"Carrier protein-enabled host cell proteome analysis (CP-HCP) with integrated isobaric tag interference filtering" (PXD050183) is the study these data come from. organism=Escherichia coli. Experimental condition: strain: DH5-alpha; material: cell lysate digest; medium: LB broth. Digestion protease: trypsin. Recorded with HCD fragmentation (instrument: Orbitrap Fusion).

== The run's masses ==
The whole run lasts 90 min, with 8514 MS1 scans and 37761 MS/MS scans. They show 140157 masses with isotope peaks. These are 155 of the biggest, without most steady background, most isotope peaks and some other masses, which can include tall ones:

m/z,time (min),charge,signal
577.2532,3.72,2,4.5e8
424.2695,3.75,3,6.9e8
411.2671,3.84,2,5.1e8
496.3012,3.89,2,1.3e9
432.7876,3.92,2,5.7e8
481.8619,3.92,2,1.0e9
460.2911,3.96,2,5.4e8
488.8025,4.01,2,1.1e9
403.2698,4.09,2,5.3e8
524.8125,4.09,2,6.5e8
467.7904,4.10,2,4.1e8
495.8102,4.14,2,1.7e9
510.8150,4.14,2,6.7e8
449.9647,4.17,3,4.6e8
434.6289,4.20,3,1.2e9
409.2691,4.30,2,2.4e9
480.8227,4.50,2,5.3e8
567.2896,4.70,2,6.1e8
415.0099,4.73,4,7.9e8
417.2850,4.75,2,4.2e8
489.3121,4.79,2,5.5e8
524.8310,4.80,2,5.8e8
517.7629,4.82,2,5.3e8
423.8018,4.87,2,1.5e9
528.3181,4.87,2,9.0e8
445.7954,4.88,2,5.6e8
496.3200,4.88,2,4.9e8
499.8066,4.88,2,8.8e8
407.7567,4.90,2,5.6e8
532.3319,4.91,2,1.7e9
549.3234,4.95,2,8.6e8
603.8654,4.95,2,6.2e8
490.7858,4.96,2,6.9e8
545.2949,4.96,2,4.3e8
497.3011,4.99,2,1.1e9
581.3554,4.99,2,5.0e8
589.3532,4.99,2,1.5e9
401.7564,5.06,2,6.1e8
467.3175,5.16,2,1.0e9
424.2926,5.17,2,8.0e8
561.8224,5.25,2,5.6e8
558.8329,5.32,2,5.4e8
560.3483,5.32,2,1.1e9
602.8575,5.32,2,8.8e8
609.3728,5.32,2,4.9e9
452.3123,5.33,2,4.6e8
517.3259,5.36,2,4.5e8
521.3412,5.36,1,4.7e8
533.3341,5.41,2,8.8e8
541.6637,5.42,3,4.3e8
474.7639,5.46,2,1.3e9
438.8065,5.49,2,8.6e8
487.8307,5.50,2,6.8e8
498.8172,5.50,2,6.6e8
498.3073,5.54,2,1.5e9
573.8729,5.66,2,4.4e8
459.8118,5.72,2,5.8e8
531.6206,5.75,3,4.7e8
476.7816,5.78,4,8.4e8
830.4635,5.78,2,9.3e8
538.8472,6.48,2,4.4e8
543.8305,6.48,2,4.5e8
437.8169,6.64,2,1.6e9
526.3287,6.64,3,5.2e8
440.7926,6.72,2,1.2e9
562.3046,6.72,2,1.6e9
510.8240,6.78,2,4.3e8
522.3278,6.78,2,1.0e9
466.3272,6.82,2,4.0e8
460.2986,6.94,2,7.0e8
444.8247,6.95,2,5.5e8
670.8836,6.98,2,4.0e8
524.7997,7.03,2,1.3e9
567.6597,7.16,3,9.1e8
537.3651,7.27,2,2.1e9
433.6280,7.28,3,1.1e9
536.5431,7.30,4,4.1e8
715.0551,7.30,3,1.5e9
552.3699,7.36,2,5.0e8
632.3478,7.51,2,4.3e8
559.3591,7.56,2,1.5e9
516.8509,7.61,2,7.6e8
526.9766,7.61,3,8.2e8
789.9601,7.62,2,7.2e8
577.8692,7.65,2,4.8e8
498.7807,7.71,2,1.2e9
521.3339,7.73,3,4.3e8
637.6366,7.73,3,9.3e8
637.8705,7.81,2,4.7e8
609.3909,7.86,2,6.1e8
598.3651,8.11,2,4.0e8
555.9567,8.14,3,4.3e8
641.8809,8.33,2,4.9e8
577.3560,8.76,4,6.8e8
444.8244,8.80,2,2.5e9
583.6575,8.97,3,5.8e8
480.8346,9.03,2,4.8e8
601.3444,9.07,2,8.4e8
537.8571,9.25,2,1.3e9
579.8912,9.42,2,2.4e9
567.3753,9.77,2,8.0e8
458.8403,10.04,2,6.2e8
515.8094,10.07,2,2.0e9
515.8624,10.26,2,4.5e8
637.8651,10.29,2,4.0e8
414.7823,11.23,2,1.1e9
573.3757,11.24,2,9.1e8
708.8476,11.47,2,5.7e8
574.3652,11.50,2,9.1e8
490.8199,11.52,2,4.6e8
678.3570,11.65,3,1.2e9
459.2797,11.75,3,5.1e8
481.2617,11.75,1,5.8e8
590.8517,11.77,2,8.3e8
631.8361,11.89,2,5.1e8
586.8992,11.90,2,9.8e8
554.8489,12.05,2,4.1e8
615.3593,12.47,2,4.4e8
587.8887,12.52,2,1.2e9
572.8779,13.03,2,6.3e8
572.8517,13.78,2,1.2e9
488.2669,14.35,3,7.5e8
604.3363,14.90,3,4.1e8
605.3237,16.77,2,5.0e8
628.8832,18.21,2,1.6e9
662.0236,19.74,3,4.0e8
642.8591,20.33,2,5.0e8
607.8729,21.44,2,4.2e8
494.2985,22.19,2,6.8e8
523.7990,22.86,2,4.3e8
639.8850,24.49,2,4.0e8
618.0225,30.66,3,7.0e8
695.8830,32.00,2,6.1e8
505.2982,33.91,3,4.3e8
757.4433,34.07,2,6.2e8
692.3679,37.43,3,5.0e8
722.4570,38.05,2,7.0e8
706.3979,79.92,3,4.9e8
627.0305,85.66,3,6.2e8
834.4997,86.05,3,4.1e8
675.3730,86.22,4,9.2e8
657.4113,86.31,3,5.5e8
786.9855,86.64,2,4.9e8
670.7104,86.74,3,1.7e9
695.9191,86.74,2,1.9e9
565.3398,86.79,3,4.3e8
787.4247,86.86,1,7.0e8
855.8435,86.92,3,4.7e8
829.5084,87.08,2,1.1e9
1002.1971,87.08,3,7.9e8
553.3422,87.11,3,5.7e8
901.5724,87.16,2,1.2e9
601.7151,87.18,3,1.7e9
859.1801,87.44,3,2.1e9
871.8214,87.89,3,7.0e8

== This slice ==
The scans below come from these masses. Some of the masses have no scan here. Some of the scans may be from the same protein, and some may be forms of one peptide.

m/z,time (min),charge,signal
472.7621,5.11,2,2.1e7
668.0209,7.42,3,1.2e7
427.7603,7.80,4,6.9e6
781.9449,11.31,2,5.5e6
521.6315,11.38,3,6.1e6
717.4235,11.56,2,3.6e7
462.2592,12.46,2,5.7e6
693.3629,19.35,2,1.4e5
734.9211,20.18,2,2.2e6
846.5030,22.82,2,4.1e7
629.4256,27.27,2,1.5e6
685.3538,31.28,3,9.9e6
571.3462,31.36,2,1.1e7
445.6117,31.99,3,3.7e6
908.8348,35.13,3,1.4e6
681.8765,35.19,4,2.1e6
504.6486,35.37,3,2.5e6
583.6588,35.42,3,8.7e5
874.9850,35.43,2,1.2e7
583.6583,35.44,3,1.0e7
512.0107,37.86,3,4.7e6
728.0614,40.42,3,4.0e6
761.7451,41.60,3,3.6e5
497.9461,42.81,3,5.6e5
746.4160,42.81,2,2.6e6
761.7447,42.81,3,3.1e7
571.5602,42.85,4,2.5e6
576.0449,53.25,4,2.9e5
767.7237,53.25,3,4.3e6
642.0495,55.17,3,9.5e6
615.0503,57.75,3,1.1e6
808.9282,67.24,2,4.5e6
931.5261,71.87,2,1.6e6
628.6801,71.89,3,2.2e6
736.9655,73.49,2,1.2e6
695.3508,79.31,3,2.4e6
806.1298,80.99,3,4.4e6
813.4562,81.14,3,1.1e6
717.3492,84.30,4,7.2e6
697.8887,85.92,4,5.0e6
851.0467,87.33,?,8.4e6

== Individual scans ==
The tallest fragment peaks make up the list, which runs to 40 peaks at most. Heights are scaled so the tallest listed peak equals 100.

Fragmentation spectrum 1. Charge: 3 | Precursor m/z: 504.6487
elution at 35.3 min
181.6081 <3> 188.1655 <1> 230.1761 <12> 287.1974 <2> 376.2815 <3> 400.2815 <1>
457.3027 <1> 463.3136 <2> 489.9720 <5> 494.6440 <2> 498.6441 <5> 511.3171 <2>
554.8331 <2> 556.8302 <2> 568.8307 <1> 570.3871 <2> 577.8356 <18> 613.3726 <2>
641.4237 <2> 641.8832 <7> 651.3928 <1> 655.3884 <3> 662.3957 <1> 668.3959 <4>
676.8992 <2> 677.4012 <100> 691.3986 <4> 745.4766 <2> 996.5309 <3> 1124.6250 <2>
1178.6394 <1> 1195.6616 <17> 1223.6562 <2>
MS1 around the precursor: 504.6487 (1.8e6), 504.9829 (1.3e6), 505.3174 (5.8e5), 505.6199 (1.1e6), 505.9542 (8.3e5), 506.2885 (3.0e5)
Interpretation: (tmt)-AVGLPGSPDLK(tmt)
Estimated confidence: 0.45
Lower-ranked matches: none in contention
From: Asparagine synthetase B [glutamine-hydrolyzing] (asnB, P22106), if the peptide is right
Peak annotations: prec-H2O 3+ (498.64) | y1 (376.28) | y9 2+ (556.83) | b4 (570.39) | b3 (457.30) | b2 (400.28)

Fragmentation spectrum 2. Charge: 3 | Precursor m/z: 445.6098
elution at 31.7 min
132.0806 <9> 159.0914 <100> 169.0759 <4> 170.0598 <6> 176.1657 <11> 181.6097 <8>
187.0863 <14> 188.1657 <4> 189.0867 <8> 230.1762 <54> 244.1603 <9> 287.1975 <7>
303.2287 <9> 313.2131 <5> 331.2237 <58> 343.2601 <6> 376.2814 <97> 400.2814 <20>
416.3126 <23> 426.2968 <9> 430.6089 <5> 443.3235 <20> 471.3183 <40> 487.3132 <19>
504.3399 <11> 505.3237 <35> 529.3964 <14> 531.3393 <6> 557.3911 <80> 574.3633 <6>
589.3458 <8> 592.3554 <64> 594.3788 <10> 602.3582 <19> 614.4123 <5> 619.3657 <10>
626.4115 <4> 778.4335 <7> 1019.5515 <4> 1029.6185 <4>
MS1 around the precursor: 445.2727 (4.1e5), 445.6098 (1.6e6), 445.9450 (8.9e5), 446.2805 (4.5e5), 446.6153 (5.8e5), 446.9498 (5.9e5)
Interpretation: no reliable match

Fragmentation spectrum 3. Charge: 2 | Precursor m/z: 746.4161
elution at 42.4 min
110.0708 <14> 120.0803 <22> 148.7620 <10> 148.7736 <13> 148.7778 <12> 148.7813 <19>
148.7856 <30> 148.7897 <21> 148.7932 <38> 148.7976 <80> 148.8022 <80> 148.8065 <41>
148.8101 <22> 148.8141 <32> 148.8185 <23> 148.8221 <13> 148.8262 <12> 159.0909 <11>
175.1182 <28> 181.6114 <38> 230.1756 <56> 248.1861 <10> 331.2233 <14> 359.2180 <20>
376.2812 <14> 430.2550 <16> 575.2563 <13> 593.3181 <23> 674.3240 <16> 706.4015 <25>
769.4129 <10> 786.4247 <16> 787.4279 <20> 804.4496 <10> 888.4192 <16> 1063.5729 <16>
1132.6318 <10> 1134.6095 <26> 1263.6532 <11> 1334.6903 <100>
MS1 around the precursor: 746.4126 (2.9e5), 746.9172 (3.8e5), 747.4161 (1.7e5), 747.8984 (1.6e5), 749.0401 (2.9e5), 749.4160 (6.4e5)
Interpretation: (tmt)-EAYLPASVAWR
Estimated confidence: 0.99
Lower-ranked matches: none in contention
From: Asparagine synthetase B [glutamine-hydrolyzing] (asnB, P22106)
Peak annotations: y1 (175.12) | b4 (706.40) | b3 (593.32) | b1 (359.22) | b2 (430.26) | y7 (786.42) | a1 (331.22) | imm. W (159.09) | y7-NH3 (769.41)

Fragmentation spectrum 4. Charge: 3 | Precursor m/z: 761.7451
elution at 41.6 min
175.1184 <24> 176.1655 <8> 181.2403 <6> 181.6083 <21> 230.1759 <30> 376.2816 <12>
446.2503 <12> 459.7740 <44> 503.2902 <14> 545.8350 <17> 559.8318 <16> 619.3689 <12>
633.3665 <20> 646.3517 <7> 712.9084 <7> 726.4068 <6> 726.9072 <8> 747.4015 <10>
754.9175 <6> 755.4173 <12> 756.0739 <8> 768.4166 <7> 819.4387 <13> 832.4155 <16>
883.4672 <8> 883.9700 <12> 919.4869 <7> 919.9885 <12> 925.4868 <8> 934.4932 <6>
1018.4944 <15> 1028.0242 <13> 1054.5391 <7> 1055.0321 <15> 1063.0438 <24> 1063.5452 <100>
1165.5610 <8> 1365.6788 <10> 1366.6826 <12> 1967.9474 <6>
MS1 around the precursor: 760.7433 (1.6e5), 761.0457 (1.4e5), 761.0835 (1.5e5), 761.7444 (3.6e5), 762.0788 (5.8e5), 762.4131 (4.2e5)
Interpretation: (tmt)-TDK(tmt)DSLFWGEQTIER
Estimated confidence: 0.99
Lower-ranked matches: none in contention
From: Uncharacterized protein YccJ (yccJ, P0AB16)
Peak annotations: b4 2+ (459.77) | y1 (175.12) | b7 2+ (633.37) | y7 (832.42) | b6 2+ (559.83) | y8 (1018.49) | b14 2+ (1055.03) | b5 2+ (503.29) | b10 2+ (819.44) | b2 (446.25) | y11 isotope (1366.68) | b11 2+ isotope (883.97) | y13 2+ isotope (919.99) | y11 (1365.68) | prec-NH3 3+ (756.07) | b8 2+ isotope (726.91) | b12-NH3 2+ (925.49) | b11 2+ (883.47) | y9 (1165.56) | y5 (646.35) | y13 2+ (919.49) | b9 2+ (754.92) | b8 2+ (726.41)

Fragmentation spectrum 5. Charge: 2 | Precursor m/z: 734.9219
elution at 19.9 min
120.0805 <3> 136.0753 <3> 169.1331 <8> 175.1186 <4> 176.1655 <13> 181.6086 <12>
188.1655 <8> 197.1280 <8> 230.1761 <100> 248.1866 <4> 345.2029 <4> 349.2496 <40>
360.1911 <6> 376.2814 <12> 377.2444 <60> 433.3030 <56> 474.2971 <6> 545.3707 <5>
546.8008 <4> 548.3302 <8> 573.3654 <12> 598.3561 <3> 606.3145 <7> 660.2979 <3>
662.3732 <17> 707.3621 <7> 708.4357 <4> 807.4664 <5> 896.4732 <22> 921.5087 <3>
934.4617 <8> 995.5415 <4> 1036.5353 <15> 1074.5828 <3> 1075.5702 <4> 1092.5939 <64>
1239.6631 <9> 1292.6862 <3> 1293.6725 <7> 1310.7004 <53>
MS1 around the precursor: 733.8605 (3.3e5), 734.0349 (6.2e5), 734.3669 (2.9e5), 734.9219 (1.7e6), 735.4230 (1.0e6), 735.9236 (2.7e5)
Interpretation: unassigned

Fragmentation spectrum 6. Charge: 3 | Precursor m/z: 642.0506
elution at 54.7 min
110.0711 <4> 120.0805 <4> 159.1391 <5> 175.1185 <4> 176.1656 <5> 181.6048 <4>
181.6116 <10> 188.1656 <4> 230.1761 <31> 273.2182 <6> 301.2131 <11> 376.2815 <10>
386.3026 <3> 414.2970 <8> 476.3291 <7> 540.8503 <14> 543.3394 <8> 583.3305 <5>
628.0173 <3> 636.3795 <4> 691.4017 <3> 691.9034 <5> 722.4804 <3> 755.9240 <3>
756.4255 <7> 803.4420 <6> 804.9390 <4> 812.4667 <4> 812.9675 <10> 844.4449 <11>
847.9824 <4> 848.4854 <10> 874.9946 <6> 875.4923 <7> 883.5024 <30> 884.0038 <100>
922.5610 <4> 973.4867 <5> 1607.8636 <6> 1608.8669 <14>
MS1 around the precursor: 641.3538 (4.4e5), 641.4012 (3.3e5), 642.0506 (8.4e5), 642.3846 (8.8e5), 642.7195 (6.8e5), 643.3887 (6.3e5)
Interpretation: (tmt)-AIEWDEAFK(tmt)K(tmt)
Estimated confidence: 0.99
Lower-ranked matches: none in contention
From: Asparagine synthetase B [glutamine-hydrolyzing] (asnB, P22106)
Peak annotations: y5 2+ (540.85) | b1 (301.21) | b5 (844.44) | y1 (376.28) | b2 (414.30) | b3 (543.34) | y4 2+ (476.33) | a1 (273.22) | y7 2+ isotope (691.90) | b6 (973.49) | prec-NH3 3+ (636.38) | imm. F (120.08) | y9 2+ (812.47) | y8 2+ (755.92) | a2 (386.30) | y7 2+ (691.40)

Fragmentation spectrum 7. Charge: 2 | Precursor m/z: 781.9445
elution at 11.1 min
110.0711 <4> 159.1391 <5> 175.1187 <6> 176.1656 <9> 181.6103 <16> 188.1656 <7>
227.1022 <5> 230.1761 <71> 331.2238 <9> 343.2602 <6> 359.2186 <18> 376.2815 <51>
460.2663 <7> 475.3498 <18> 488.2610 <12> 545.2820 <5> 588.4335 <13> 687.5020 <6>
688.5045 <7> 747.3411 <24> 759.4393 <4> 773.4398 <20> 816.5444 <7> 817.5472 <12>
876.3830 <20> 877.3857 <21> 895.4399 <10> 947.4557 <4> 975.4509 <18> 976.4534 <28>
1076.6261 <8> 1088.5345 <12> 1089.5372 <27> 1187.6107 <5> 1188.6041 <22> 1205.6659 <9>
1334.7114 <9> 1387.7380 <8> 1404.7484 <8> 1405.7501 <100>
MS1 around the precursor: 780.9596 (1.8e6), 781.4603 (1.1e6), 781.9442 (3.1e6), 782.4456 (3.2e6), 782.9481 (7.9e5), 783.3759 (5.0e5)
Interpretation: (tmt)-EEGSDEVLVK(tmt)
Estimated confidence: 0.99
Lower-ranked matches: none in contention
From: Uncharacterized protein YccJ (yccJ, P0AB16)
Peak annotations: y1 (376.28) | b5 (747.34) | b6 isotope (877.39) | prec-NH3 2+ (773.44) | b6 (876.38) | b1 (359.22) | b7 (975.45) | y2 (475.35) | y3 (588.43) | b2 (488.26) | b8 (1088.53) | a1 (331.22) | y5 (816.54) | a2 (460.27) | y4 (687.50) | b9 (1187.61) | b3 (545.28) | a7 (947.46)

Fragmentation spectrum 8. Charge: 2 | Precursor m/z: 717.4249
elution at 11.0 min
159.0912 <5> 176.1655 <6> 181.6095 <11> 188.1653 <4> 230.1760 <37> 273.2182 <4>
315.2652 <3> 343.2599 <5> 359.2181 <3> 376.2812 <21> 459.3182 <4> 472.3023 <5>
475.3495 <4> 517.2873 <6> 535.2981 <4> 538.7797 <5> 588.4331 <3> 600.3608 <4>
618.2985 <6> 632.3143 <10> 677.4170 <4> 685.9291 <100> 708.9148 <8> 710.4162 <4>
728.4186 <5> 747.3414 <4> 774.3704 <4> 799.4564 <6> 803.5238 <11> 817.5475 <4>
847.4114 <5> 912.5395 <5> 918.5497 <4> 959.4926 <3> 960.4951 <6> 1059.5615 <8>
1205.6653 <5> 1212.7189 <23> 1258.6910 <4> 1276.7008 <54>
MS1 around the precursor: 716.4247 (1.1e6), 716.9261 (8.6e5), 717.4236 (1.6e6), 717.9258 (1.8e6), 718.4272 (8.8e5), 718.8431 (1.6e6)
Against scan 7, the neutral mass is about 129.04 Da lighter. Recurring here: scan 7's b1, y1, y2 and y3. Moved by the same mass: scan 7's b5 to 618.30 (b4 here), b6 to 747.34 (b5 here), b8 to 959.49 (b7 here).
Interpretation: (tmt)-EGSDEVLVK(tmt)
Estimated confidence: 0.85
Lower-ranked matches: none in contention
From: Uncharacterized protein YccJ (yccJ, P0AB16)
Peak annotations: y1 (376.28) | prec-NH3 2+ (708.91) | b4 (618.30) | b5 (747.34) | y2 (475.35) | b1 (359.22) | y3 (588.43) | b7 (959.49)

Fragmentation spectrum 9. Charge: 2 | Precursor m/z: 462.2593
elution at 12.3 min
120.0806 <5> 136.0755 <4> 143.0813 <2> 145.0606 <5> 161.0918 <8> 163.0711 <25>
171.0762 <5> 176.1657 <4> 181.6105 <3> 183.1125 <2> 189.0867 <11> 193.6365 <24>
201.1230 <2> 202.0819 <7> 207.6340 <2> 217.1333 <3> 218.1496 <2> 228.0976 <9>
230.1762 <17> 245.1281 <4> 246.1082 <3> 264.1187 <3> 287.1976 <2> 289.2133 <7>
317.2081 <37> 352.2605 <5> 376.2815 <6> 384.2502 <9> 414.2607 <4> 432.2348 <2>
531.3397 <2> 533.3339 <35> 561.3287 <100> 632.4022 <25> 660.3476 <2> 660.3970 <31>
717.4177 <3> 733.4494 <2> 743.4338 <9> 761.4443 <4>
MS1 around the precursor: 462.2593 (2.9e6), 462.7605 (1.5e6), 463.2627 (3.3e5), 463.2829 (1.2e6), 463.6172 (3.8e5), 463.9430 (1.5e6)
Interpretation: no reliable match

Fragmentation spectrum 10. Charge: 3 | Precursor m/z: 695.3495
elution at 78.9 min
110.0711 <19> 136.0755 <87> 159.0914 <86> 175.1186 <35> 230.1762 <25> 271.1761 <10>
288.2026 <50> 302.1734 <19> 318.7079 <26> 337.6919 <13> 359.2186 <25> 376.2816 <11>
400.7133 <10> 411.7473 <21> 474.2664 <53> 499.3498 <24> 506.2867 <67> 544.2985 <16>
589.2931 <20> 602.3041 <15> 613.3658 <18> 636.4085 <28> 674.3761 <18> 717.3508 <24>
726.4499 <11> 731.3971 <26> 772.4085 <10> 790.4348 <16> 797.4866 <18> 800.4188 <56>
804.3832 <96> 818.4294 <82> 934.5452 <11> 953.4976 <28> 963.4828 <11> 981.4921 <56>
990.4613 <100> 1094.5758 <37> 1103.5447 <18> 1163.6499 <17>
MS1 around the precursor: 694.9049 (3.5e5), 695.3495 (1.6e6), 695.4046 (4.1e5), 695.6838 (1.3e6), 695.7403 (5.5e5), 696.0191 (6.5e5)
Interpretation: (tmt)-EFPAGSYLWSQDGEIR
Estimated confidence: 0.99
Lower-ranked matches: none in contention
From: Asparagine synthetase B [glutamine-hydrolyzing] (asnB, P22106)
Peak annotations: y8 (990.46) | y7 (804.38) | imm. Y (136.08) | imm. W (159.09) | b6 (818.43) | b2 (506.29) | b7 (981.49) | b6-H2O (800.42) | y4 (474.27) | y2 (288.20) | b8 (1094.58) | y1 (175.12) | a7 (953.50) | b5 (731.40) | y6 (717.35) | y5 (589.29) | b4 (674.38) | y9 (1103.54) | b7-H2O (963.48) | y2-NH3 (271.18)

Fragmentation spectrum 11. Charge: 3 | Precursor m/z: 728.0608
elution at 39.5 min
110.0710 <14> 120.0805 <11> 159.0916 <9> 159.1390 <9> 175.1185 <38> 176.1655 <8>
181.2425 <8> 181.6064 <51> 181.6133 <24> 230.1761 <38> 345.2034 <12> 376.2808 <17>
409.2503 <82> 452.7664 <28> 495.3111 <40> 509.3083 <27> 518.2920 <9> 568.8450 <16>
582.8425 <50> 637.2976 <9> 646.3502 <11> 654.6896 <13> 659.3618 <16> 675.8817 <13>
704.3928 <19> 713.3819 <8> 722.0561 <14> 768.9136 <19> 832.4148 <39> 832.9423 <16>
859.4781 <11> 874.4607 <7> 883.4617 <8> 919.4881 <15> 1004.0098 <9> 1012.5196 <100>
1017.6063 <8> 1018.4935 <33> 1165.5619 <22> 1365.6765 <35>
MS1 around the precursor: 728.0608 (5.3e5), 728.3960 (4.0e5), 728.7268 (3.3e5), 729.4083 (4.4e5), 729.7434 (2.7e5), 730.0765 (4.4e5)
Against scan 4, this peptide measures about 101.05 Da lighter. Shared peaks include scan 4's y1, y5, y7, y8, y9, y11 and y13 2+. Moved by the same mass, divided by the ion's charge: scan 4's b2 to 345.20 (b1 here), b4 2+ to 409.25 (b3 2+ here), b5 2+ to 452.77 (b4 2+ here), b6 2+ to 509.31 (b5 2+ here), b7 2+ to 582.84 (b6 2+ here).
Interpretation: (tmt)-DK(tmt)DSLFWGEQTIER
Estimated confidence: 0.99
Lower-ranked matches: none in contention
From: Uncharacterized protein YccJ (yccJ, P0AB16)
Peak annotations: b3 2+ (409.25) | b6 2+ (582.84) | y7 (832.41) | y1 (175.12) | y11 (1365.68) | y8 (1018.49) | b4 2+ (452.77) | b5 2+ (509.31) | y9 (1165.56) | b9 2+ (768.91) | b8 2+ (704.39) | b10 2+ (832.94) | y13 2+ (919.49) | prec-H2O 3+ (722.06) | b7 2+ (675.88) | b1 (345.20) | y5 (646.35) | imm. F (120.08) | y4 (518.29) | imm. W (159.09) | b5 (1017.61) | b11 2+ (883.46) | b11-H2O 2+ (874.46)

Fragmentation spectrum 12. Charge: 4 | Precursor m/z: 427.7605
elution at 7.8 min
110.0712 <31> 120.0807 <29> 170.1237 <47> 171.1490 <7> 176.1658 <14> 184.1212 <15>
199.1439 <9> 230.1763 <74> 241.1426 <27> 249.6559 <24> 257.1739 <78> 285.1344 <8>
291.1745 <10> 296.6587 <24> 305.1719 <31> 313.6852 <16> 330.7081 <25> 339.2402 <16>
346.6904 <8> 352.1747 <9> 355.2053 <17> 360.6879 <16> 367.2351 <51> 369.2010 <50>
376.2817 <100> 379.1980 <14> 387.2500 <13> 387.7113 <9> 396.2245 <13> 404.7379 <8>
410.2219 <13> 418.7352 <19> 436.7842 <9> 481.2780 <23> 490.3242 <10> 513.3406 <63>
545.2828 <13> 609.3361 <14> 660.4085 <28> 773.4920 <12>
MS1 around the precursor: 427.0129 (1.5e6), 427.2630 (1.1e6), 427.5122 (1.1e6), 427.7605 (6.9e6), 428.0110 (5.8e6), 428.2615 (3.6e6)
Interpretation: (tmt)-HNQQVVLFHK(tmt)
Estimated confidence: 0.99
Lower-ranked matches: none in contention
From: Dual-action ribosomal maturation protein DarP (darP, P0A8X1)
Peak annotations: y1 (376.28) | y2 2+ (257.17) | y2 (513.34) | b1 (367.24) | b4 2+ (369.20) | imm. H (110.07) | b3 2+ (305.17) | imm. F (120.08) | y3 (660.41) | b2 2+ (241.14) | y3 2+ (330.71) | b3-NH3 2+ (296.66) | b2 (481.28) | b5 2+ (418.74) | a1 (339.24) | b4-NH3 2+ (360.69) | b1 2+ (184.12) | b3 (609.34) | y4 2+ (387.25) | b5-NH3 2+ (410.22) | y4 (773.49) | int(VV) (199.14) | y5 2+ (436.78) | int(VV-CO) (171.15)

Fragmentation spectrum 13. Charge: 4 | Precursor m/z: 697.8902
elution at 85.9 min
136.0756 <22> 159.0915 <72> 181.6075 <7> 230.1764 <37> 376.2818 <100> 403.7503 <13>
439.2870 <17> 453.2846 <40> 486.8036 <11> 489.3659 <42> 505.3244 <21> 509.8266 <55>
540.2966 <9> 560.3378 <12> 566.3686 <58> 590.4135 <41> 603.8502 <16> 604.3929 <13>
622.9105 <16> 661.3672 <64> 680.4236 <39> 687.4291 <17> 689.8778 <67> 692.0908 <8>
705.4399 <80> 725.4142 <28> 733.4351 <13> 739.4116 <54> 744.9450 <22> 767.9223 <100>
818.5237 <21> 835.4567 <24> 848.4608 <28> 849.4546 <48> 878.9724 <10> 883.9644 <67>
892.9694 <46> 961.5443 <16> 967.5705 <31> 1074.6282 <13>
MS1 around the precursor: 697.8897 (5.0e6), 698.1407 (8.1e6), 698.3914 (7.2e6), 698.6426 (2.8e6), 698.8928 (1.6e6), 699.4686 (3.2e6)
Interpretation: (tmt)-QK(tmt)EQFSDGVGYSWIDTLK(tmt)
Estimated confidence: 0.99
Lower-ranked matches: none in contention
From: Asparagine synthetase B [glutamine-hydrolyzing] (asnB, P22106)
Peak annotations: b10 2+ (767.92) | y1 (376.28) | y4 (705.44) | imm. W (159.09) | b8 2+ (689.88) | b12-H2O 2+ (883.96) | b7 2+ (661.37) | b9 2+ (739.41) | b11 2+ (849.45) | b12 2+ (892.97) | y2 (489.37) | y3 (590.41) | y11-H2O 2+ (725.41) | imm. Y (136.08) | y5 (818.52) | y4-H2O (687.43) | b6 2+ (603.85) | b5 2+ (560.34) | b4 2+ (486.80)

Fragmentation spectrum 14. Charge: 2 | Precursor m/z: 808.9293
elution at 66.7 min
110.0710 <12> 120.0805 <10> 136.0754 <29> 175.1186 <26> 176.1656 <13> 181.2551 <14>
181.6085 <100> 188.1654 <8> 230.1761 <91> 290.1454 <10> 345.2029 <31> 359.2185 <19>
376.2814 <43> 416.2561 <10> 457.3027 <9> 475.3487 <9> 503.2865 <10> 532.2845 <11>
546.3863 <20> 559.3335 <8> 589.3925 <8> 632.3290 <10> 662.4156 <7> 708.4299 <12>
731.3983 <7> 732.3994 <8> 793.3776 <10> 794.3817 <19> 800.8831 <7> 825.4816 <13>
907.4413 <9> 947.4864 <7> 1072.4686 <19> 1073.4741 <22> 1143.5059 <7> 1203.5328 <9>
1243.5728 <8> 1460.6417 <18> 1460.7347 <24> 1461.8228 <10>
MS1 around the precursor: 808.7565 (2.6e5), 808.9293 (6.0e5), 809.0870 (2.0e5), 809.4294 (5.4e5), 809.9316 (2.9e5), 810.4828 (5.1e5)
Interpretation: (tmt)-DWFDYDAVK(tmt)
Estimated confidence: 0.99
Lower-ranked matches: none in contention
From: Asparagine synthetase B [glutamine-hydrolyzing] (asnB, P22106)
Peak annotations: y1 (376.28) | b1 (345.20) | imm. Y (136.08) | y3 (546.39) | a2 (503.29) | imm. F (120.08) | b4 (793.38) | y2 (475.35)

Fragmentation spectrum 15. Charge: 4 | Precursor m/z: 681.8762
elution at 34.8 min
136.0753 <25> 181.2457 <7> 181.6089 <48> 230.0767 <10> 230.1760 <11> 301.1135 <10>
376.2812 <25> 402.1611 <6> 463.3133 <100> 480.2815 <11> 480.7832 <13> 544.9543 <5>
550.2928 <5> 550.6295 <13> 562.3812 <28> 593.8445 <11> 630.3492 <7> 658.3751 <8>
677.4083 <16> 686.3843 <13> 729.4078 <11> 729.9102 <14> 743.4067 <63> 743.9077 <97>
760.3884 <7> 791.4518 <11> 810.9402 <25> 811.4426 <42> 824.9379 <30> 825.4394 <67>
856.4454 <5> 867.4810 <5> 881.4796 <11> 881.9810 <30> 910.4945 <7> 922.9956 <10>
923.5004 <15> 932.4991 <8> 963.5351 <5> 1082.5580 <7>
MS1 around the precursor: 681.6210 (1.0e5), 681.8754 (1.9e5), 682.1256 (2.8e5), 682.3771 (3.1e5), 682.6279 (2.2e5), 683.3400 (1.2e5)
Interpretation: (tmt)-VVYRPDINQGNYLTANDVSK(tmt)
Estimated confidence: 0.99
Lower-ranked matches: none in contention
From: Outer membrane protein assembly factor BamE (bamE, P0A937)
Peak annotations: y2 (463.31) | b11 2+ isotope (743.91) | b11 2+ (743.41) | b12 2+ (824.94) | y3 (562.38) | y1 (376.28) | imm. Y (136.08) | y4 (677.41) | b14-NH3 2+ (923.50) | b6 2+ isotope (480.78) | b10 2+ (686.38) | b6 2+ (480.28) | b8 2+ (593.84) | b13 2+ (881.48) | y5 (791.45) | b14-H2O 2+ (923.00) | int(AND) (301.11) | int(ND) (230.08) | int(TAND) (402.16) | y7 (963.54)

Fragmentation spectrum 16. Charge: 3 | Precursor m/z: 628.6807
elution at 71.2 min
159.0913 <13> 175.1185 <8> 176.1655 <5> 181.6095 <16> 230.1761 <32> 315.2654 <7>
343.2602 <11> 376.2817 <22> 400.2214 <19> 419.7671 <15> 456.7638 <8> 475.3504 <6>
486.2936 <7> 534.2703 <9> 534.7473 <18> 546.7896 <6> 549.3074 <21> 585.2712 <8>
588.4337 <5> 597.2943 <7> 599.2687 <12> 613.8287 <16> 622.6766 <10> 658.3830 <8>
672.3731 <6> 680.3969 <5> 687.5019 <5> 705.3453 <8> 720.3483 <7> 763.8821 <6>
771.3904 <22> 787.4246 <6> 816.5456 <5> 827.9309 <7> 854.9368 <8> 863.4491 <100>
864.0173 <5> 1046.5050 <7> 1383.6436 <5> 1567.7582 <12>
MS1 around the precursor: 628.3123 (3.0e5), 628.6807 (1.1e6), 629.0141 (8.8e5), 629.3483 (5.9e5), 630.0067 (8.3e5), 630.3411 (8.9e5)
Relative to scan 7, the neutral mass is about 321.15 Da heavier. Recurring here: that scan's y1, y2, y3, y4 and y5.
Interpretation: (tmt)-IWEEGSDEVLVK(tmt) + a sodium ion in place of a proton (+21.982 Da) (site open)
Estimated confidence: 0.90
Lower-ranked matches: none in contention
From: Uncharacterized protein YccJ (yccJ, P0AB16)
Peak annotations: y1 (376.28) | y11 2+ (771.39) | y8 2+ (549.31) | y9 2+ (613.83) | imm. W (159.09) | b1 (343.26) | prec-H2O 3+ (622.68) | b3 (658.38) | a1 (315.27) | b4 (787.42) | y2 (475.35) | y3 (588.43) | y5 (816.55) | y4 (687.50)

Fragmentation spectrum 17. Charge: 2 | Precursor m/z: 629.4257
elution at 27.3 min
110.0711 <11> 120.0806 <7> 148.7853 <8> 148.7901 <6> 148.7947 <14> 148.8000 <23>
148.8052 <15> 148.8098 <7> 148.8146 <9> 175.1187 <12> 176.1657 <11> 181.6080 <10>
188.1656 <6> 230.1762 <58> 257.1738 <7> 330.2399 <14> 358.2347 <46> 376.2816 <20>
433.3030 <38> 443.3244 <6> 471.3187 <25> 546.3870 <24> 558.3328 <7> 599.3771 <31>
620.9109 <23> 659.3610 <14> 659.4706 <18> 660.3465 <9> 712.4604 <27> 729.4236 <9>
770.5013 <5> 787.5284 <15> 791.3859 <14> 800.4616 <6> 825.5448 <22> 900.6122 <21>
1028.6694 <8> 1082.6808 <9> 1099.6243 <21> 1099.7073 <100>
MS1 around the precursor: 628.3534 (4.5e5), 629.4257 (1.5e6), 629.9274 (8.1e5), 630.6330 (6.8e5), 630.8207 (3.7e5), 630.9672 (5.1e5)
Interpretation: (tmt)-QLQLIGK(tmt)
Estimated confidence: 0.99
Lower-ranked matches: none in contention
From: Dual-action ribosomal maturation protein DarP (darP, P0A8X1)
Peak annotations: b1 (358.23) | y2 (433.30) | b3 (599.38) | b4 (712.46) | b2 (471.32) | y3 (546.39) | prec-NH3 2+ (620.91) | b5 (825.54) | y6 (900.61) | y1 (376.28) | y4 (659.47) | y5 (787.53) | y4 2+ (330.24) | a2 (443.32) | y5-NH3 (770.50)

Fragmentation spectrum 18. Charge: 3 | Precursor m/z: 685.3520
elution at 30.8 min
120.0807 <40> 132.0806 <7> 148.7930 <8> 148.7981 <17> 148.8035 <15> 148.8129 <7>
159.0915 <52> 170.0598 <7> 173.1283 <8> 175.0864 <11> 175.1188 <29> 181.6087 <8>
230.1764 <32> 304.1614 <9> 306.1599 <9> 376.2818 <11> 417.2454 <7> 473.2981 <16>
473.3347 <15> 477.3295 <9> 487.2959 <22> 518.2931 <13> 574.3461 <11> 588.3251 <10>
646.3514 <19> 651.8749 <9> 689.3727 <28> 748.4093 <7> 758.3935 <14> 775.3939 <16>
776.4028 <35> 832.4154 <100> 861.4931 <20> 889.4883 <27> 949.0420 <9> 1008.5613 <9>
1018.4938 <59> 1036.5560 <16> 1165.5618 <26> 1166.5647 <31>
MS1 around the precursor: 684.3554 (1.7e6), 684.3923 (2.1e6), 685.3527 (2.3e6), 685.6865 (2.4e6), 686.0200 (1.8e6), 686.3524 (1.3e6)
Against scan 4, this peptide measures about 229.18 Da lighter. Recurring here: that scan's y1, y5, y7, y8 and y9.
Interpretation: TDK(tmt)DSLFWGEQTIER
Estimated confidence: 0.99
Lower-ranked matches: none in contention
From: Uncharacterized protein YccJ (yccJ, P0AB16)
Peak annotations: y7 (832.42) | y8 (1018.49) | imm. W (159.09) | imm. F (120.08) | b5 (776.40) | y9 isotope (1166.56) | y1 (175.12) | b4 (689.37) | b6 (889.49) | y9 (1165.56) | a6 (861.49) | y5 (646.35) | y6 (775.39) | b7 (1036.56) | b5-H2O (758.39) | y4 (518.29) | a7 (1008.56) | y2 (304.16) | y3 (417.25)

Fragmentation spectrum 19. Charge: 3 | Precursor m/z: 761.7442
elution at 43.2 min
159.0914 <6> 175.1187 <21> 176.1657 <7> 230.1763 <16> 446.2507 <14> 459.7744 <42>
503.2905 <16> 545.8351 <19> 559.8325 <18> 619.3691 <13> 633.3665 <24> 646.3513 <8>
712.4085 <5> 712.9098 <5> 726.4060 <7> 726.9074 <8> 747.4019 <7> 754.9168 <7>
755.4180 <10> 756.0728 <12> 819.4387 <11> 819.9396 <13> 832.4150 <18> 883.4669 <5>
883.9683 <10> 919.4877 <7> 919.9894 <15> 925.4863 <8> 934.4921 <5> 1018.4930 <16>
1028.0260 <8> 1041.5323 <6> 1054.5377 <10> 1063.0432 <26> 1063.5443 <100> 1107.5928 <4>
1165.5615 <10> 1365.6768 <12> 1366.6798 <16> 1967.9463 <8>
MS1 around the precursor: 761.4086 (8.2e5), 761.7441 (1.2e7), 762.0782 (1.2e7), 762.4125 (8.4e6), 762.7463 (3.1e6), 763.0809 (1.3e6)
Same precursor as scan 4, but 2 min later. The peaks in common include scan 4's b11 2+, y1, y5, y7, y8, y9, y11 and y13 2+.
Interpretation: (tmt)-TDK(tmt)DSLFWGEQTIER
Estimated confidence: 0.99
Lower-ranked matches: none in contention
From: Uncharacterized protein YccJ (yccJ, P0AB16)
Peak annotations: b4 2+ (459.77) | b7 2+ (633.37) | y1 (175.12) | y7 (832.42) | b6 2+ (559.83) | y8 (1018.49) | y11 isotope (1366.68) | b5 2+ (503.29) | y13 2+ isotope (919.99) | b2 (446.25) | b10 2+ isotope (819.94) | y11 (1365.68) | prec-NH3 3+ (756.07) | b10 2+ (819.44) | b9 2+ isotope (755.42) | b11 2+ isotope (883.97) | y9 (1165.56) | b8 2+ isotope (726.91) | y5 (646.35) | b12-NH3 2+ (925.49) | b9 2+ (754.92) | y13 2+ (919.49) | b8 2+ (726.41) | imm. W (159.09) | b11 2+ (883.47)

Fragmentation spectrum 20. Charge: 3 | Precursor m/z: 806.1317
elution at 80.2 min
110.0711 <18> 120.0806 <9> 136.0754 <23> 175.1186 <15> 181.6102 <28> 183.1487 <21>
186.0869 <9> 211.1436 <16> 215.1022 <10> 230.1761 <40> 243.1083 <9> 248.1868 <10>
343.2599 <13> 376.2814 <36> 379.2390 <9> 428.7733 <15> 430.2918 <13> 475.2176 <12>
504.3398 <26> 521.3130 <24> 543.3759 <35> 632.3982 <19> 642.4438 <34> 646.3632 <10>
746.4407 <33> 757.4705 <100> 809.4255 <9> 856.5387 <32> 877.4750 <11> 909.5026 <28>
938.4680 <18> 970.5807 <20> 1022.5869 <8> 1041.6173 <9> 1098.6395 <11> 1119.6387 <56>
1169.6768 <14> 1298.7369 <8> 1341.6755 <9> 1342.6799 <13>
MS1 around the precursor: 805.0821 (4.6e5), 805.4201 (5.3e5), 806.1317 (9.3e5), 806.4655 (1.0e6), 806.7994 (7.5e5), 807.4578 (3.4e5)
Interpretation: (tmt)-LSIVDVNAGAQPLYNQQK(tmt)
Estimated confidence: 0.99
Lower-ranked matches: none in contention
From: Asparagine synthetase B [glutamine-hydrolyzing] (asnB, P22106)
Peak annotations: b5 (757.47) | y7 (1119.64) | y1 (376.28) | b3 (543.38) | b4 (642.44) | y4 (746.44) | b6 (856.54) | y5 (909.50) | y2 (504.34) | imm. Y (136.08) | int(PL-CO) (183.15) | b7 (970.58) | y3 (632.40) | int(PL) (211.14) | b10 (1169.68) | b2 (430.29) | b1 (343.26) | b9 (1098.64) | int(VD) (215.10) | int(NA) (186.09) | b8 (1041.62) | int(NQ) (243.11) | y6 (1022.59)

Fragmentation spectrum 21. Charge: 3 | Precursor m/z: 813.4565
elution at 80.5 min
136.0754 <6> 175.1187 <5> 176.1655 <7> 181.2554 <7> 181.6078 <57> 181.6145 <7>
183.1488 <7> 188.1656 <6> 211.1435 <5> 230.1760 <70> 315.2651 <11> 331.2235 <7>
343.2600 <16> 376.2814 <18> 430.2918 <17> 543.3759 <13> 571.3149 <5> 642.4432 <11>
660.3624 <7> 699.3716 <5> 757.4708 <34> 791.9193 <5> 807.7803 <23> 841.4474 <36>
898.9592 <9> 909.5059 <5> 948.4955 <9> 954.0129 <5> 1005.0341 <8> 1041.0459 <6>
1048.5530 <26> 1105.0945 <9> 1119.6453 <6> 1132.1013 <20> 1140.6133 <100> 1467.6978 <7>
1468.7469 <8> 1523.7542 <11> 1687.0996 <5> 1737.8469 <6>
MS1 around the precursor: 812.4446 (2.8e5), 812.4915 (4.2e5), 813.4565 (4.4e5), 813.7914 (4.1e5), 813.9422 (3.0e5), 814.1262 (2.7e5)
Interpretation: no reliable match

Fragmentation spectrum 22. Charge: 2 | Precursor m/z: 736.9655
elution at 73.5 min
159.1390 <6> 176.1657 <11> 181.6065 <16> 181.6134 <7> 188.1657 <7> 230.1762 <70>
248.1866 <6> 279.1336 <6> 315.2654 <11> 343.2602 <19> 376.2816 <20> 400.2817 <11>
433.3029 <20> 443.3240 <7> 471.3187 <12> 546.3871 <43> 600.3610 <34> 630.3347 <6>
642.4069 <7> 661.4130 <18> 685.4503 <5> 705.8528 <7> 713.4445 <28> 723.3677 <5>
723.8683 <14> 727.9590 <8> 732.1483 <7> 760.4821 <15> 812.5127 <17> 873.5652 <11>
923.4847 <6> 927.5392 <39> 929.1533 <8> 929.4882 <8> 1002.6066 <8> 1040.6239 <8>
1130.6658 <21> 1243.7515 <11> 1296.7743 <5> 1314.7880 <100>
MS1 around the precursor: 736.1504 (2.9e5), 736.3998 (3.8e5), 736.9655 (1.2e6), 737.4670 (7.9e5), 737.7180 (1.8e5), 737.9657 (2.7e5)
Interpretation: (tmt)-LGAEIVDLGK(tmt)
Estimated confidence: 0.99
Lower-ranked matches: none in contention
From: Dual-action ribosomal maturation protein DarP (darP, P0A8X1)
Peak annotations: y3 (546.39) | b7 (927.54) | b4 (600.36) | b5 (713.44) | y9 (1130.67) | y1 (376.28) | y2 (433.30) | b1 (343.26) | y4 (661.41) | b6 (812.51) | y5 (760.48) | b3 (471.32) | a1 (315.27) | b2 (400.28) | y6 (873.57) | b8 (1040.62) | y7 (1002.61) | prec-H2O 2+ (727.96) | a3 (443.32) | a5 (685.45)

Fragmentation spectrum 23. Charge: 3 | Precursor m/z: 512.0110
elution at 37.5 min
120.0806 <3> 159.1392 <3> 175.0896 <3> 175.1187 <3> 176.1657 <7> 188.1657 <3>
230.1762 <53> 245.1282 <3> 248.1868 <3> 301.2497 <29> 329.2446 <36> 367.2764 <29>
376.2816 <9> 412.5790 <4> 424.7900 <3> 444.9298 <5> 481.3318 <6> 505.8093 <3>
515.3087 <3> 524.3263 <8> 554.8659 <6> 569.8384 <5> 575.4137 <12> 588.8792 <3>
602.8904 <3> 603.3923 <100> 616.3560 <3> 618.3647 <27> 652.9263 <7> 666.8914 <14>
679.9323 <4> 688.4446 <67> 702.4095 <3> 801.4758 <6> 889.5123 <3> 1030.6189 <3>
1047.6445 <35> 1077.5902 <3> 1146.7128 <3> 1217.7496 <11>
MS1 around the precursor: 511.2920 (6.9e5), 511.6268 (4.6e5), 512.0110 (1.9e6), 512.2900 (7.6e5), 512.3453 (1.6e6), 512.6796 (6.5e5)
Interpretation: (tmt)-VPFLDK(tmt)K(tmt)
Estimated confidence: 0.99
Lower-ranked matches: none in contention
From: Asparagine synthetase B [glutamine-hydrolyzing] (asnB, P22106)
Peak annotations: y6 2+ (603.39) | b1 (329.24) | a1 (301.25) | y2 2+ (367.28) | y1 (376.28) | y4 2+ (481.33) | b5 (801.48) | y5 2+ (554.87) | imm. F (120.08) | y3 2+ (424.79)

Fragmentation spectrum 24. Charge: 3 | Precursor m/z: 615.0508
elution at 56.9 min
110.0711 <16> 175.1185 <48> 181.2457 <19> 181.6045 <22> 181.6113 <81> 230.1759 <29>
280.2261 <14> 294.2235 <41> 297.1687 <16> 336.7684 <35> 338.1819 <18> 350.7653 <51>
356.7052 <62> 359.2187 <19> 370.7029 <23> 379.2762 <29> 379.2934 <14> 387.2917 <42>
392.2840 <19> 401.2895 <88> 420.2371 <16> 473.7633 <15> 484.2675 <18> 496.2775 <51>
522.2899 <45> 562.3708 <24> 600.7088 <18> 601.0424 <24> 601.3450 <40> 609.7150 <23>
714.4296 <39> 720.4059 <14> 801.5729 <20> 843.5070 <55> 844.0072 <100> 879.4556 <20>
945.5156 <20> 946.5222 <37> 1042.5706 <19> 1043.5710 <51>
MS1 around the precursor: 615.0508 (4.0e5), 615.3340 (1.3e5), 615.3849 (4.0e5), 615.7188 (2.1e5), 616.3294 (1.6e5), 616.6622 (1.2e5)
Interpretation: (tmt)-K(tmt)LTPPQISTLMR
Estimated confidence: 0.99
Lower-ranked matches: none in contention
From: UPF0246 protein YaaA (yaaA, Q8XA76)
Peak annotations: b3 2+ (401.29) | b2 2+ (350.77) | y1 (175.12) | b1 2+ (294.22) | b6 2+ (562.37) | b3 (801.57) | y8 (945.52) | b3-H2O 2+ (392.28) | y9 (1042.57) | y6 (720.41)

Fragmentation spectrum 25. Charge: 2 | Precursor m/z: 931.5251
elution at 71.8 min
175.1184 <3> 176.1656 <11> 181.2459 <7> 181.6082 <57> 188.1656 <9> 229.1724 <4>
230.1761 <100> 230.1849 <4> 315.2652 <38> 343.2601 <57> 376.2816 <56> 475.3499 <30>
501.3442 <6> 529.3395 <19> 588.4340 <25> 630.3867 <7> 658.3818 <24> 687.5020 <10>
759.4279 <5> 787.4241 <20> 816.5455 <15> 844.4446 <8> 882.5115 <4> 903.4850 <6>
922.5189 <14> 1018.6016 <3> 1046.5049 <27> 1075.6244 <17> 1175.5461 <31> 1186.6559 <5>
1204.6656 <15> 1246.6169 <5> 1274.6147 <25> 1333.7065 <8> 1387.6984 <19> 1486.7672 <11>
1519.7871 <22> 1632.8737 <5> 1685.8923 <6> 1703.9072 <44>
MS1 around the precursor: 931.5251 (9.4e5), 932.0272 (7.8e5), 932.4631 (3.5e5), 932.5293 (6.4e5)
Relative to scan 16, this peptide measures about 21.98 Da lighter. Shared peaks include that scan's b1, b3, b4, y1, y2, y3, y4 and y5.
Interpretation: (tmt)-IWEEGSDEVLVK(tmt)
Estimated confidence: 0.99
Lower-ranked matches: none in contention
From: Uncharacterized protein YccJ (yccJ, P0AB16)
Peak annotations: b1 (343.26) | y1 (376.28) | a1 (315.27) | b8 (1175.55) | y2 (475.35) | b7 (1046.50) | y3 (588.43) | b9 (1274.61) | b3 (658.38) | y11 (1519.79) | b4 (787.42) | b10 (1387.70) | b2 (529.34) | y8 (1075.62) | y5 (816.55) | y9 (1204.67) | prec-H2O 2+ (922.52) | b11 (1486.77) | y4 (687.50) | b5 (844.44) | y10 (1333.71) | a3 (630.39) | a2 (501.34) | a4 (759.43) | a9 (1246.62) | y9-H2O (1186.66) | y7 (1018.60)

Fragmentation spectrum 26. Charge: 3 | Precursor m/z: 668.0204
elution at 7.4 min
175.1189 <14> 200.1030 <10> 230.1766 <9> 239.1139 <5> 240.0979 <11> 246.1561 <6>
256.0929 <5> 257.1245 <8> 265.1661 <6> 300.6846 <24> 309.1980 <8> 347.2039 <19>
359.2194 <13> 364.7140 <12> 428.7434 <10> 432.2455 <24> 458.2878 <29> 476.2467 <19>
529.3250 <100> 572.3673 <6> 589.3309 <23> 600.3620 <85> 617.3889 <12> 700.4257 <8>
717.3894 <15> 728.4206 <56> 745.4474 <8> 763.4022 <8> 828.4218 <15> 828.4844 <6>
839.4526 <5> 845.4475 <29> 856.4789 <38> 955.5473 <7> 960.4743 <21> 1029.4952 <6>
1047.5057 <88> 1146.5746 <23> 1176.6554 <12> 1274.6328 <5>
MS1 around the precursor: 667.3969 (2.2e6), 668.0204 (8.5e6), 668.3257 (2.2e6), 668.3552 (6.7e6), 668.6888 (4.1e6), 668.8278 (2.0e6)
Interpretation: (tmt)-EVAAQQVSDQQLETAR
Estimated confidence: 0.99
Lower-ranked matches: none in contention
From: Asparagine synthetase B [glutamine-hydrolyzing] (asnB, P22106)
Peak annotations: y9 (1047.51) | b4 (600.36) | b5 (728.42) | b6 (856.48) | y7 (845.45) | y5 (589.33) | y10 (1146.57) | y8 (960.47) | y3 (347.20) | y4 (476.25) | y6 (717.39) | y7-NH3 (828.42) | y1 (175.12) | int(AQ) (200.10) | int(QQ) (257.12) | b7 (955.55) | y2 (246.16) | y9-H2O (1029.50) | y11 (1274.63) | b6-NH3 (839.45)

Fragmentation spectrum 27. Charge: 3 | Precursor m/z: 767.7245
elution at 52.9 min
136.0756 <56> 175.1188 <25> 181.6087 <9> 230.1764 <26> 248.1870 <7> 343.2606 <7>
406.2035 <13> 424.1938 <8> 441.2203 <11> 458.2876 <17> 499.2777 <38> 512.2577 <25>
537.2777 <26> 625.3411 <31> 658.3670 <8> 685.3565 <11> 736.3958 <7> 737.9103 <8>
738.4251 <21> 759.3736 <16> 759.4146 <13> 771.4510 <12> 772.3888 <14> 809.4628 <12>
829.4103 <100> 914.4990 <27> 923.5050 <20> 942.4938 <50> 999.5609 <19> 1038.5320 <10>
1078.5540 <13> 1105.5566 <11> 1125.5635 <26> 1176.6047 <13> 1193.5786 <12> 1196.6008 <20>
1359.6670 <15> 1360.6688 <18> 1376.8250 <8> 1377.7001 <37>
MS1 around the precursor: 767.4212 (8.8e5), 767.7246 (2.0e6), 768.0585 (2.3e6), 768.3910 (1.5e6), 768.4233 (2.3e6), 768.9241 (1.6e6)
Interpretation: (tmt)-GPDWSGIYASDNAILAHER
Estimated confidence: 0.99
Lower-ranked matches: none in contention
From: Asparagine synthetase B [glutamine-hydrolyzing] (asnB, P22106)
Peak annotations: b6 (829.41) | imm. Y (136.08) | b7 (942.49) | y5 (625.34) | a7 (914.50) | y10 (1125.56) | y4 (512.26) | y1 (175.12) | y6 (738.43) | y8 (923.51) | y11 (1196.60) | y12 isotope (1360.67) | y12 (1359.67) | b5 (772.39) | y7 (809.46) | b4 (685.36) | b8 (1105.56) | y3 (441.22) | y9 (1038.53) | y3-NH3 (424.19)

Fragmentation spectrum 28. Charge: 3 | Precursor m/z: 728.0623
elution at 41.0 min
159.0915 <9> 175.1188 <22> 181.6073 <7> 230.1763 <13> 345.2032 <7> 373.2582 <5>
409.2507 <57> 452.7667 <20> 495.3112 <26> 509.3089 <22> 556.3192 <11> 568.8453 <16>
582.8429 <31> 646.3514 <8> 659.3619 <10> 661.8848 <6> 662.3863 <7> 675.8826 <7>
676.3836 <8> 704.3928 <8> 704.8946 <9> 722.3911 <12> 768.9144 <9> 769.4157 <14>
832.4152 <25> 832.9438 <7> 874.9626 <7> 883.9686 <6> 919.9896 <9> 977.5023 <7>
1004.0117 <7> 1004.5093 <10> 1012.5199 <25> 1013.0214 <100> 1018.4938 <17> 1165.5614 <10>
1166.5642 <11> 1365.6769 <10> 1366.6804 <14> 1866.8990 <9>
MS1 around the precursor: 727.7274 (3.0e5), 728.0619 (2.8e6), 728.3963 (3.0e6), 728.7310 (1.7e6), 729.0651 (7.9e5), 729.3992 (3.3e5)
Same precursor as scan 11, but 2 min later. The peaks in common include that scan's b9 2+, b10 2+, y1, y5, y7, y8, y9 and y11.
Interpretation: (tmt)-DK(tmt)DSLFWGEQTIER
Estimated confidence: 0.99
Lower-ranked matches: none in contention
From: Uncharacterized protein YccJ (yccJ, P0AB16)
Peak annotations: b3 2+ (409.25) | b6 2+ (582.84) | y7 (832.42) | y1 (175.12) | b5 2+ (509.31) | b4 2+ (452.77) | y8 (1018.49) | b9 2+ isotope (769.42) | y11 isotope (1366.68) | prec-NH3 3+ (722.39) | y9 isotope (1166.56) | y9 (1165.56) | b13 2+ (1004.51) | y11 (1365.68) | imm. W (159.09) | b9 2+ (768.91) | b8 2+ isotope (704.89) | b7 2+ isotope (676.38) | b8 2+ (704.39) | y5 (646.35) | b7 2+ (675.88) | b11-NH3 2+ (874.96) | b1 (345.20) | b10 2+ (832.94)

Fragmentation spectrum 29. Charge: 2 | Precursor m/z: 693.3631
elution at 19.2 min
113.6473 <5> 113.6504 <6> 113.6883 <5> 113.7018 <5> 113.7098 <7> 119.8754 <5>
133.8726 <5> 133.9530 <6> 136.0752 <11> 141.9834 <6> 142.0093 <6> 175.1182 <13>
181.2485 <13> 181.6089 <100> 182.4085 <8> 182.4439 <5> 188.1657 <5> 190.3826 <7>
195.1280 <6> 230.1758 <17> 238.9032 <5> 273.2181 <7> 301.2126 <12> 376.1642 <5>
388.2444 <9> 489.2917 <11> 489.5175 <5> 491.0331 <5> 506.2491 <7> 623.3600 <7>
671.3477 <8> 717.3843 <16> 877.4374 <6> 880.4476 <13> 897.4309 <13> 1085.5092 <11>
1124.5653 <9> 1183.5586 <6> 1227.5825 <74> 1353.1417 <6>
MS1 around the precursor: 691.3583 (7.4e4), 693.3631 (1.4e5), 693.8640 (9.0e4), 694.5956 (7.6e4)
Interpretation: (tmt)-ASTPMYLMSR
Estimated confidence: 0.99
Lower-ranked matches: none in contention
From: Asparagine synthetase B [glutamine-hydrolyzing] (asnB, P22106)
Peak annotations: b5 (717.38) | b6 (880.45) | y1 (175.12) | y7 (897.43) | b1 (301.21) | y9 (1085.51) | imm. Y (136.08) | b3 (489.29) | b2 (388.24) | b8 (1124.57) | y3-NH3 (376.16)

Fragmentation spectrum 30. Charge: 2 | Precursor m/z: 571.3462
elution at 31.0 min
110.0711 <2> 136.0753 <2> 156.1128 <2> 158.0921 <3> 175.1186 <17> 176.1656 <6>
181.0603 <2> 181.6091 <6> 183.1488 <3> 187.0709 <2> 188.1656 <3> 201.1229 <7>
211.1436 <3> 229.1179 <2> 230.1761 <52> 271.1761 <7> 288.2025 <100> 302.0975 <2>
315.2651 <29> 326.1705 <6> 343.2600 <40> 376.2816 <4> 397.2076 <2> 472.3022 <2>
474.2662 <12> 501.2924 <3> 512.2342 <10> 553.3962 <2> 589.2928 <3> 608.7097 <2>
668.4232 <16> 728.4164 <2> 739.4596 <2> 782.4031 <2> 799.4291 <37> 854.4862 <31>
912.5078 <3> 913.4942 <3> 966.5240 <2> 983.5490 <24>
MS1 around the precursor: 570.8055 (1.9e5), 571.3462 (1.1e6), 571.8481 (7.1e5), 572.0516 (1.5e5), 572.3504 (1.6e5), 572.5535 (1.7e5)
Interpretation: (tmt)-IPLDADLR
Estimated confidence: 0.99
Lower-ranked matches: none in contention
From: Dual-action ribosomal maturation protein DarP (darP, P0A8X1)
Peak annotations: y2 (288.20) | b1 (343.26) | y7 (799.43) | b6 (854.49) | a1 (315.27) | y1 (175.12) | b4 (668.42) | y4 (474.27) | int(PLDAD) (512.23) | y2-NH3 (271.18) | int(LD-CO) (201.12) | int(PLD) (326.17) | y1-NH3 (158.09) | int(PL-CO) (183.15) | y5 (589.29) | int(PL) (211.14) | b3 (553.40) | int(PLDA) (397.21) | y7-NH3 (782.40) | int(LD) (229.12) | int(DA) (187.07) | int(DAD) (302.10) | b5 (739.46)

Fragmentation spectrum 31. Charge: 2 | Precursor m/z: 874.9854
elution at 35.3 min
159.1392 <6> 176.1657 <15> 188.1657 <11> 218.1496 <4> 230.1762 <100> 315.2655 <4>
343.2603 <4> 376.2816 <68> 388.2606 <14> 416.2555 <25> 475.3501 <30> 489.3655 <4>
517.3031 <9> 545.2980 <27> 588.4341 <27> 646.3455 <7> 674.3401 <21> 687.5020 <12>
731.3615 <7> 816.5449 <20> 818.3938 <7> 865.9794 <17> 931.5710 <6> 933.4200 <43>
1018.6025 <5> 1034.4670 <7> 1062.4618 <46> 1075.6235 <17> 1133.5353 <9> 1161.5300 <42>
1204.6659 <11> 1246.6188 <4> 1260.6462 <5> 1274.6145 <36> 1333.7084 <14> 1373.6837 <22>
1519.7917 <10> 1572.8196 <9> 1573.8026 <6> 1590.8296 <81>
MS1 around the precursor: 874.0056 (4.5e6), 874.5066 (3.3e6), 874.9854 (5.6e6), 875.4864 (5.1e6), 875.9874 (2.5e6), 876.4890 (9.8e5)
Against scan 25, this peptide measures about 113.08 Da lighter. Shared peaks include scan 25's y2, y3, y4, y5, y7, y8, y9 and y10. Moved by the same mass: that scan's b2 to 416.26 (b1 here), b3 to 545.30 (b2 here), b4 to 674.34 (b3 here), b5 to 731.36 (b4 here), b7 to 933.42 (b6 here).
Interpretation: (tmt)-WEEGSDEVLVK(tmt)
Estimated confidence: 0.99
Lower-ranked matches: none in contention
From: Uncharacterized protein YccJ (yccJ, P0AB16)
Peak annotations: y1 (376.28) | b7 (1062.46) | b6 (933.42) | b8 (1161.53) | b9 (1274.61) | y2 (475.35) | b2 (545.30) | y3 (588.43) | b1 (416.26) | b10 (1373.68) | b3 (674.34) | y5 (816.54) | prec-H2O 2+ (865.98) | y8 (1075.62) | a1 (388.26) | y10 (1333.71) | y4 (687.50) | y9 (1204.67) | a2 (517.30) | a8 (1133.54) | a7 (1034.47) | a3 (646.35) | b4 (731.36) | b5 (818.39) | y6 (931.57) | y7 (1018.60) | a9 (1246.62)

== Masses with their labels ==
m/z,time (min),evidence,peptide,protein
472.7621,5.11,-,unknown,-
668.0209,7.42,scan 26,(tmt)-EVAAQQVSDQQLETAR,asnB
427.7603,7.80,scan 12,(tmt)-HNQQVVLFHK(tmt),darP
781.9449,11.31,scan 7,(tmt)-EEGSDEVLVK(tmt),yccJ
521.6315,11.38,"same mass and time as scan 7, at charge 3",(tmt)-EEGSDEVLVK(tmt),yccJ
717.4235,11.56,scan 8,(tmt)-EGSDEVLVK(tmt),yccJ
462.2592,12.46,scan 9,unknown,-
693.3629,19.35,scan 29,(tmt)-ASTPMYLMSR,asnB
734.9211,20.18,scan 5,unknown,-
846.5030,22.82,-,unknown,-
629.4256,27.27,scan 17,(tmt)-QLQLIGK(tmt),darP
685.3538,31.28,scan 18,TDK(tmt)DSLFWGEQTIER,yccJ
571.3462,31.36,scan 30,(tmt)-IPLDADLR,darP
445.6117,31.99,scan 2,unknown,-
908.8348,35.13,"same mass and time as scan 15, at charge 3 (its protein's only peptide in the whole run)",(tmt)-VVYRPDINQGNYLTANDVSK(tmt),bamE (rests on one peptide)
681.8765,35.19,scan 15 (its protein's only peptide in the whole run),(tmt)-VVYRPDINQGNYLTANDVSK(tmt),bamE (rests on one peptide)
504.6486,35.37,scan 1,(tmt)-AVGLPGSPDLK(tmt) (only a guess),"asnB, if the peptide is right"
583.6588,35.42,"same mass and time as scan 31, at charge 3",(tmt)-WEEGSDEVLVK(tmt),yccJ
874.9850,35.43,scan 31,(tmt)-WEEGSDEVLVK(tmt),yccJ
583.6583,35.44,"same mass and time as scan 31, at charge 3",(tmt)-WEEGSDEVLVK(tmt),yccJ
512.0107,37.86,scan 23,(tmt)-VPFLDK(tmt)K(tmt),asnB
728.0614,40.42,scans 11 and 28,(tmt)-DK(tmt)DSLFWGEQTIER,yccJ
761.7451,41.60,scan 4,(tmt)-TDK(tmt)DSLFWGEQTIER,yccJ
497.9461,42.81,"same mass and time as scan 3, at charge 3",(tmt)-EAYLPASVAWR,asnB
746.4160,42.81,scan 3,(tmt)-EAYLPASVAWR,asnB
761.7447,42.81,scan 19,(tmt)-TDK(tmt)DSLFWGEQTIER,yccJ
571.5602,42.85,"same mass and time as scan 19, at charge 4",(tmt)-TDK(tmt)DSLFWGEQTIER,yccJ
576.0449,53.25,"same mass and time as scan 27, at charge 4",(tmt)-GPDWSGIYASDNAILAHER,asnB
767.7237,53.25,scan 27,(tmt)-GPDWSGIYASDNAILAHER,asnB
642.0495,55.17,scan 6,(tmt)-AIEWDEAFK(tmt)K(tmt),asnB
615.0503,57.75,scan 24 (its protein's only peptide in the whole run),(tmt)-K(tmt)LTPPQISTLMR,yaaA (rests on one peptide)
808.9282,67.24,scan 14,(tmt)-DWFDYDAVK(tmt),asnB
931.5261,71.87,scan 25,(tmt)-IWEEGSDEVLVK(tmt),yccJ
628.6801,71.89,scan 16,(tmt)-IWEEGSDEVLVK(tmt) with a sodium ion in place of a proton (+21.982 Da); the site is not settled,yccJ
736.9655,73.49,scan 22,(tmt)-LGAEIVDLGK(tmt),darP
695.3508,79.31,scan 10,(tmt)-EFPAGSYLWSQDGEIR,asnB
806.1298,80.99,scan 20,(tmt)-LSIVDVNAGAQPLYNQQK(tmt),asnB
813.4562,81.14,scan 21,unknown,-
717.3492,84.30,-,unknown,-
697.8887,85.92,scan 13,(tmt)-QK(tmt)EQFSDGVGYSWIDTLK(tmt),asnB
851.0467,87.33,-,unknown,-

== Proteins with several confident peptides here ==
- Scans 3, 6, 10, 13, 14, 20, 23, 26, 27 and 29: 10 peptides of Asparagine synthetase B [glutamine-hydrolyzing] (asnB, P22106). These scans cover residues 32-68, 174-189, 195-203, 326-335, 402-408, 438-482 and 528-537 of its 554 residues. Scan 1 may belong here too.
- Scans 4, 7, 8, 11, 16, 18, 19, 25, 28 and 31: 6 peptides of Uncharacterized protein YccJ (yccJ, P0AB16). These scans cover residues 42-53 and 58-72 of its 75 residues.
- Scans 12, 17, 22 and 30: 4 peptides of Dual-action ribosomal maturation protein DarP (darP, P0A8X1). These scans cover residues 42-51, 57-64, 81-87 and 108-117 of its 183 residues.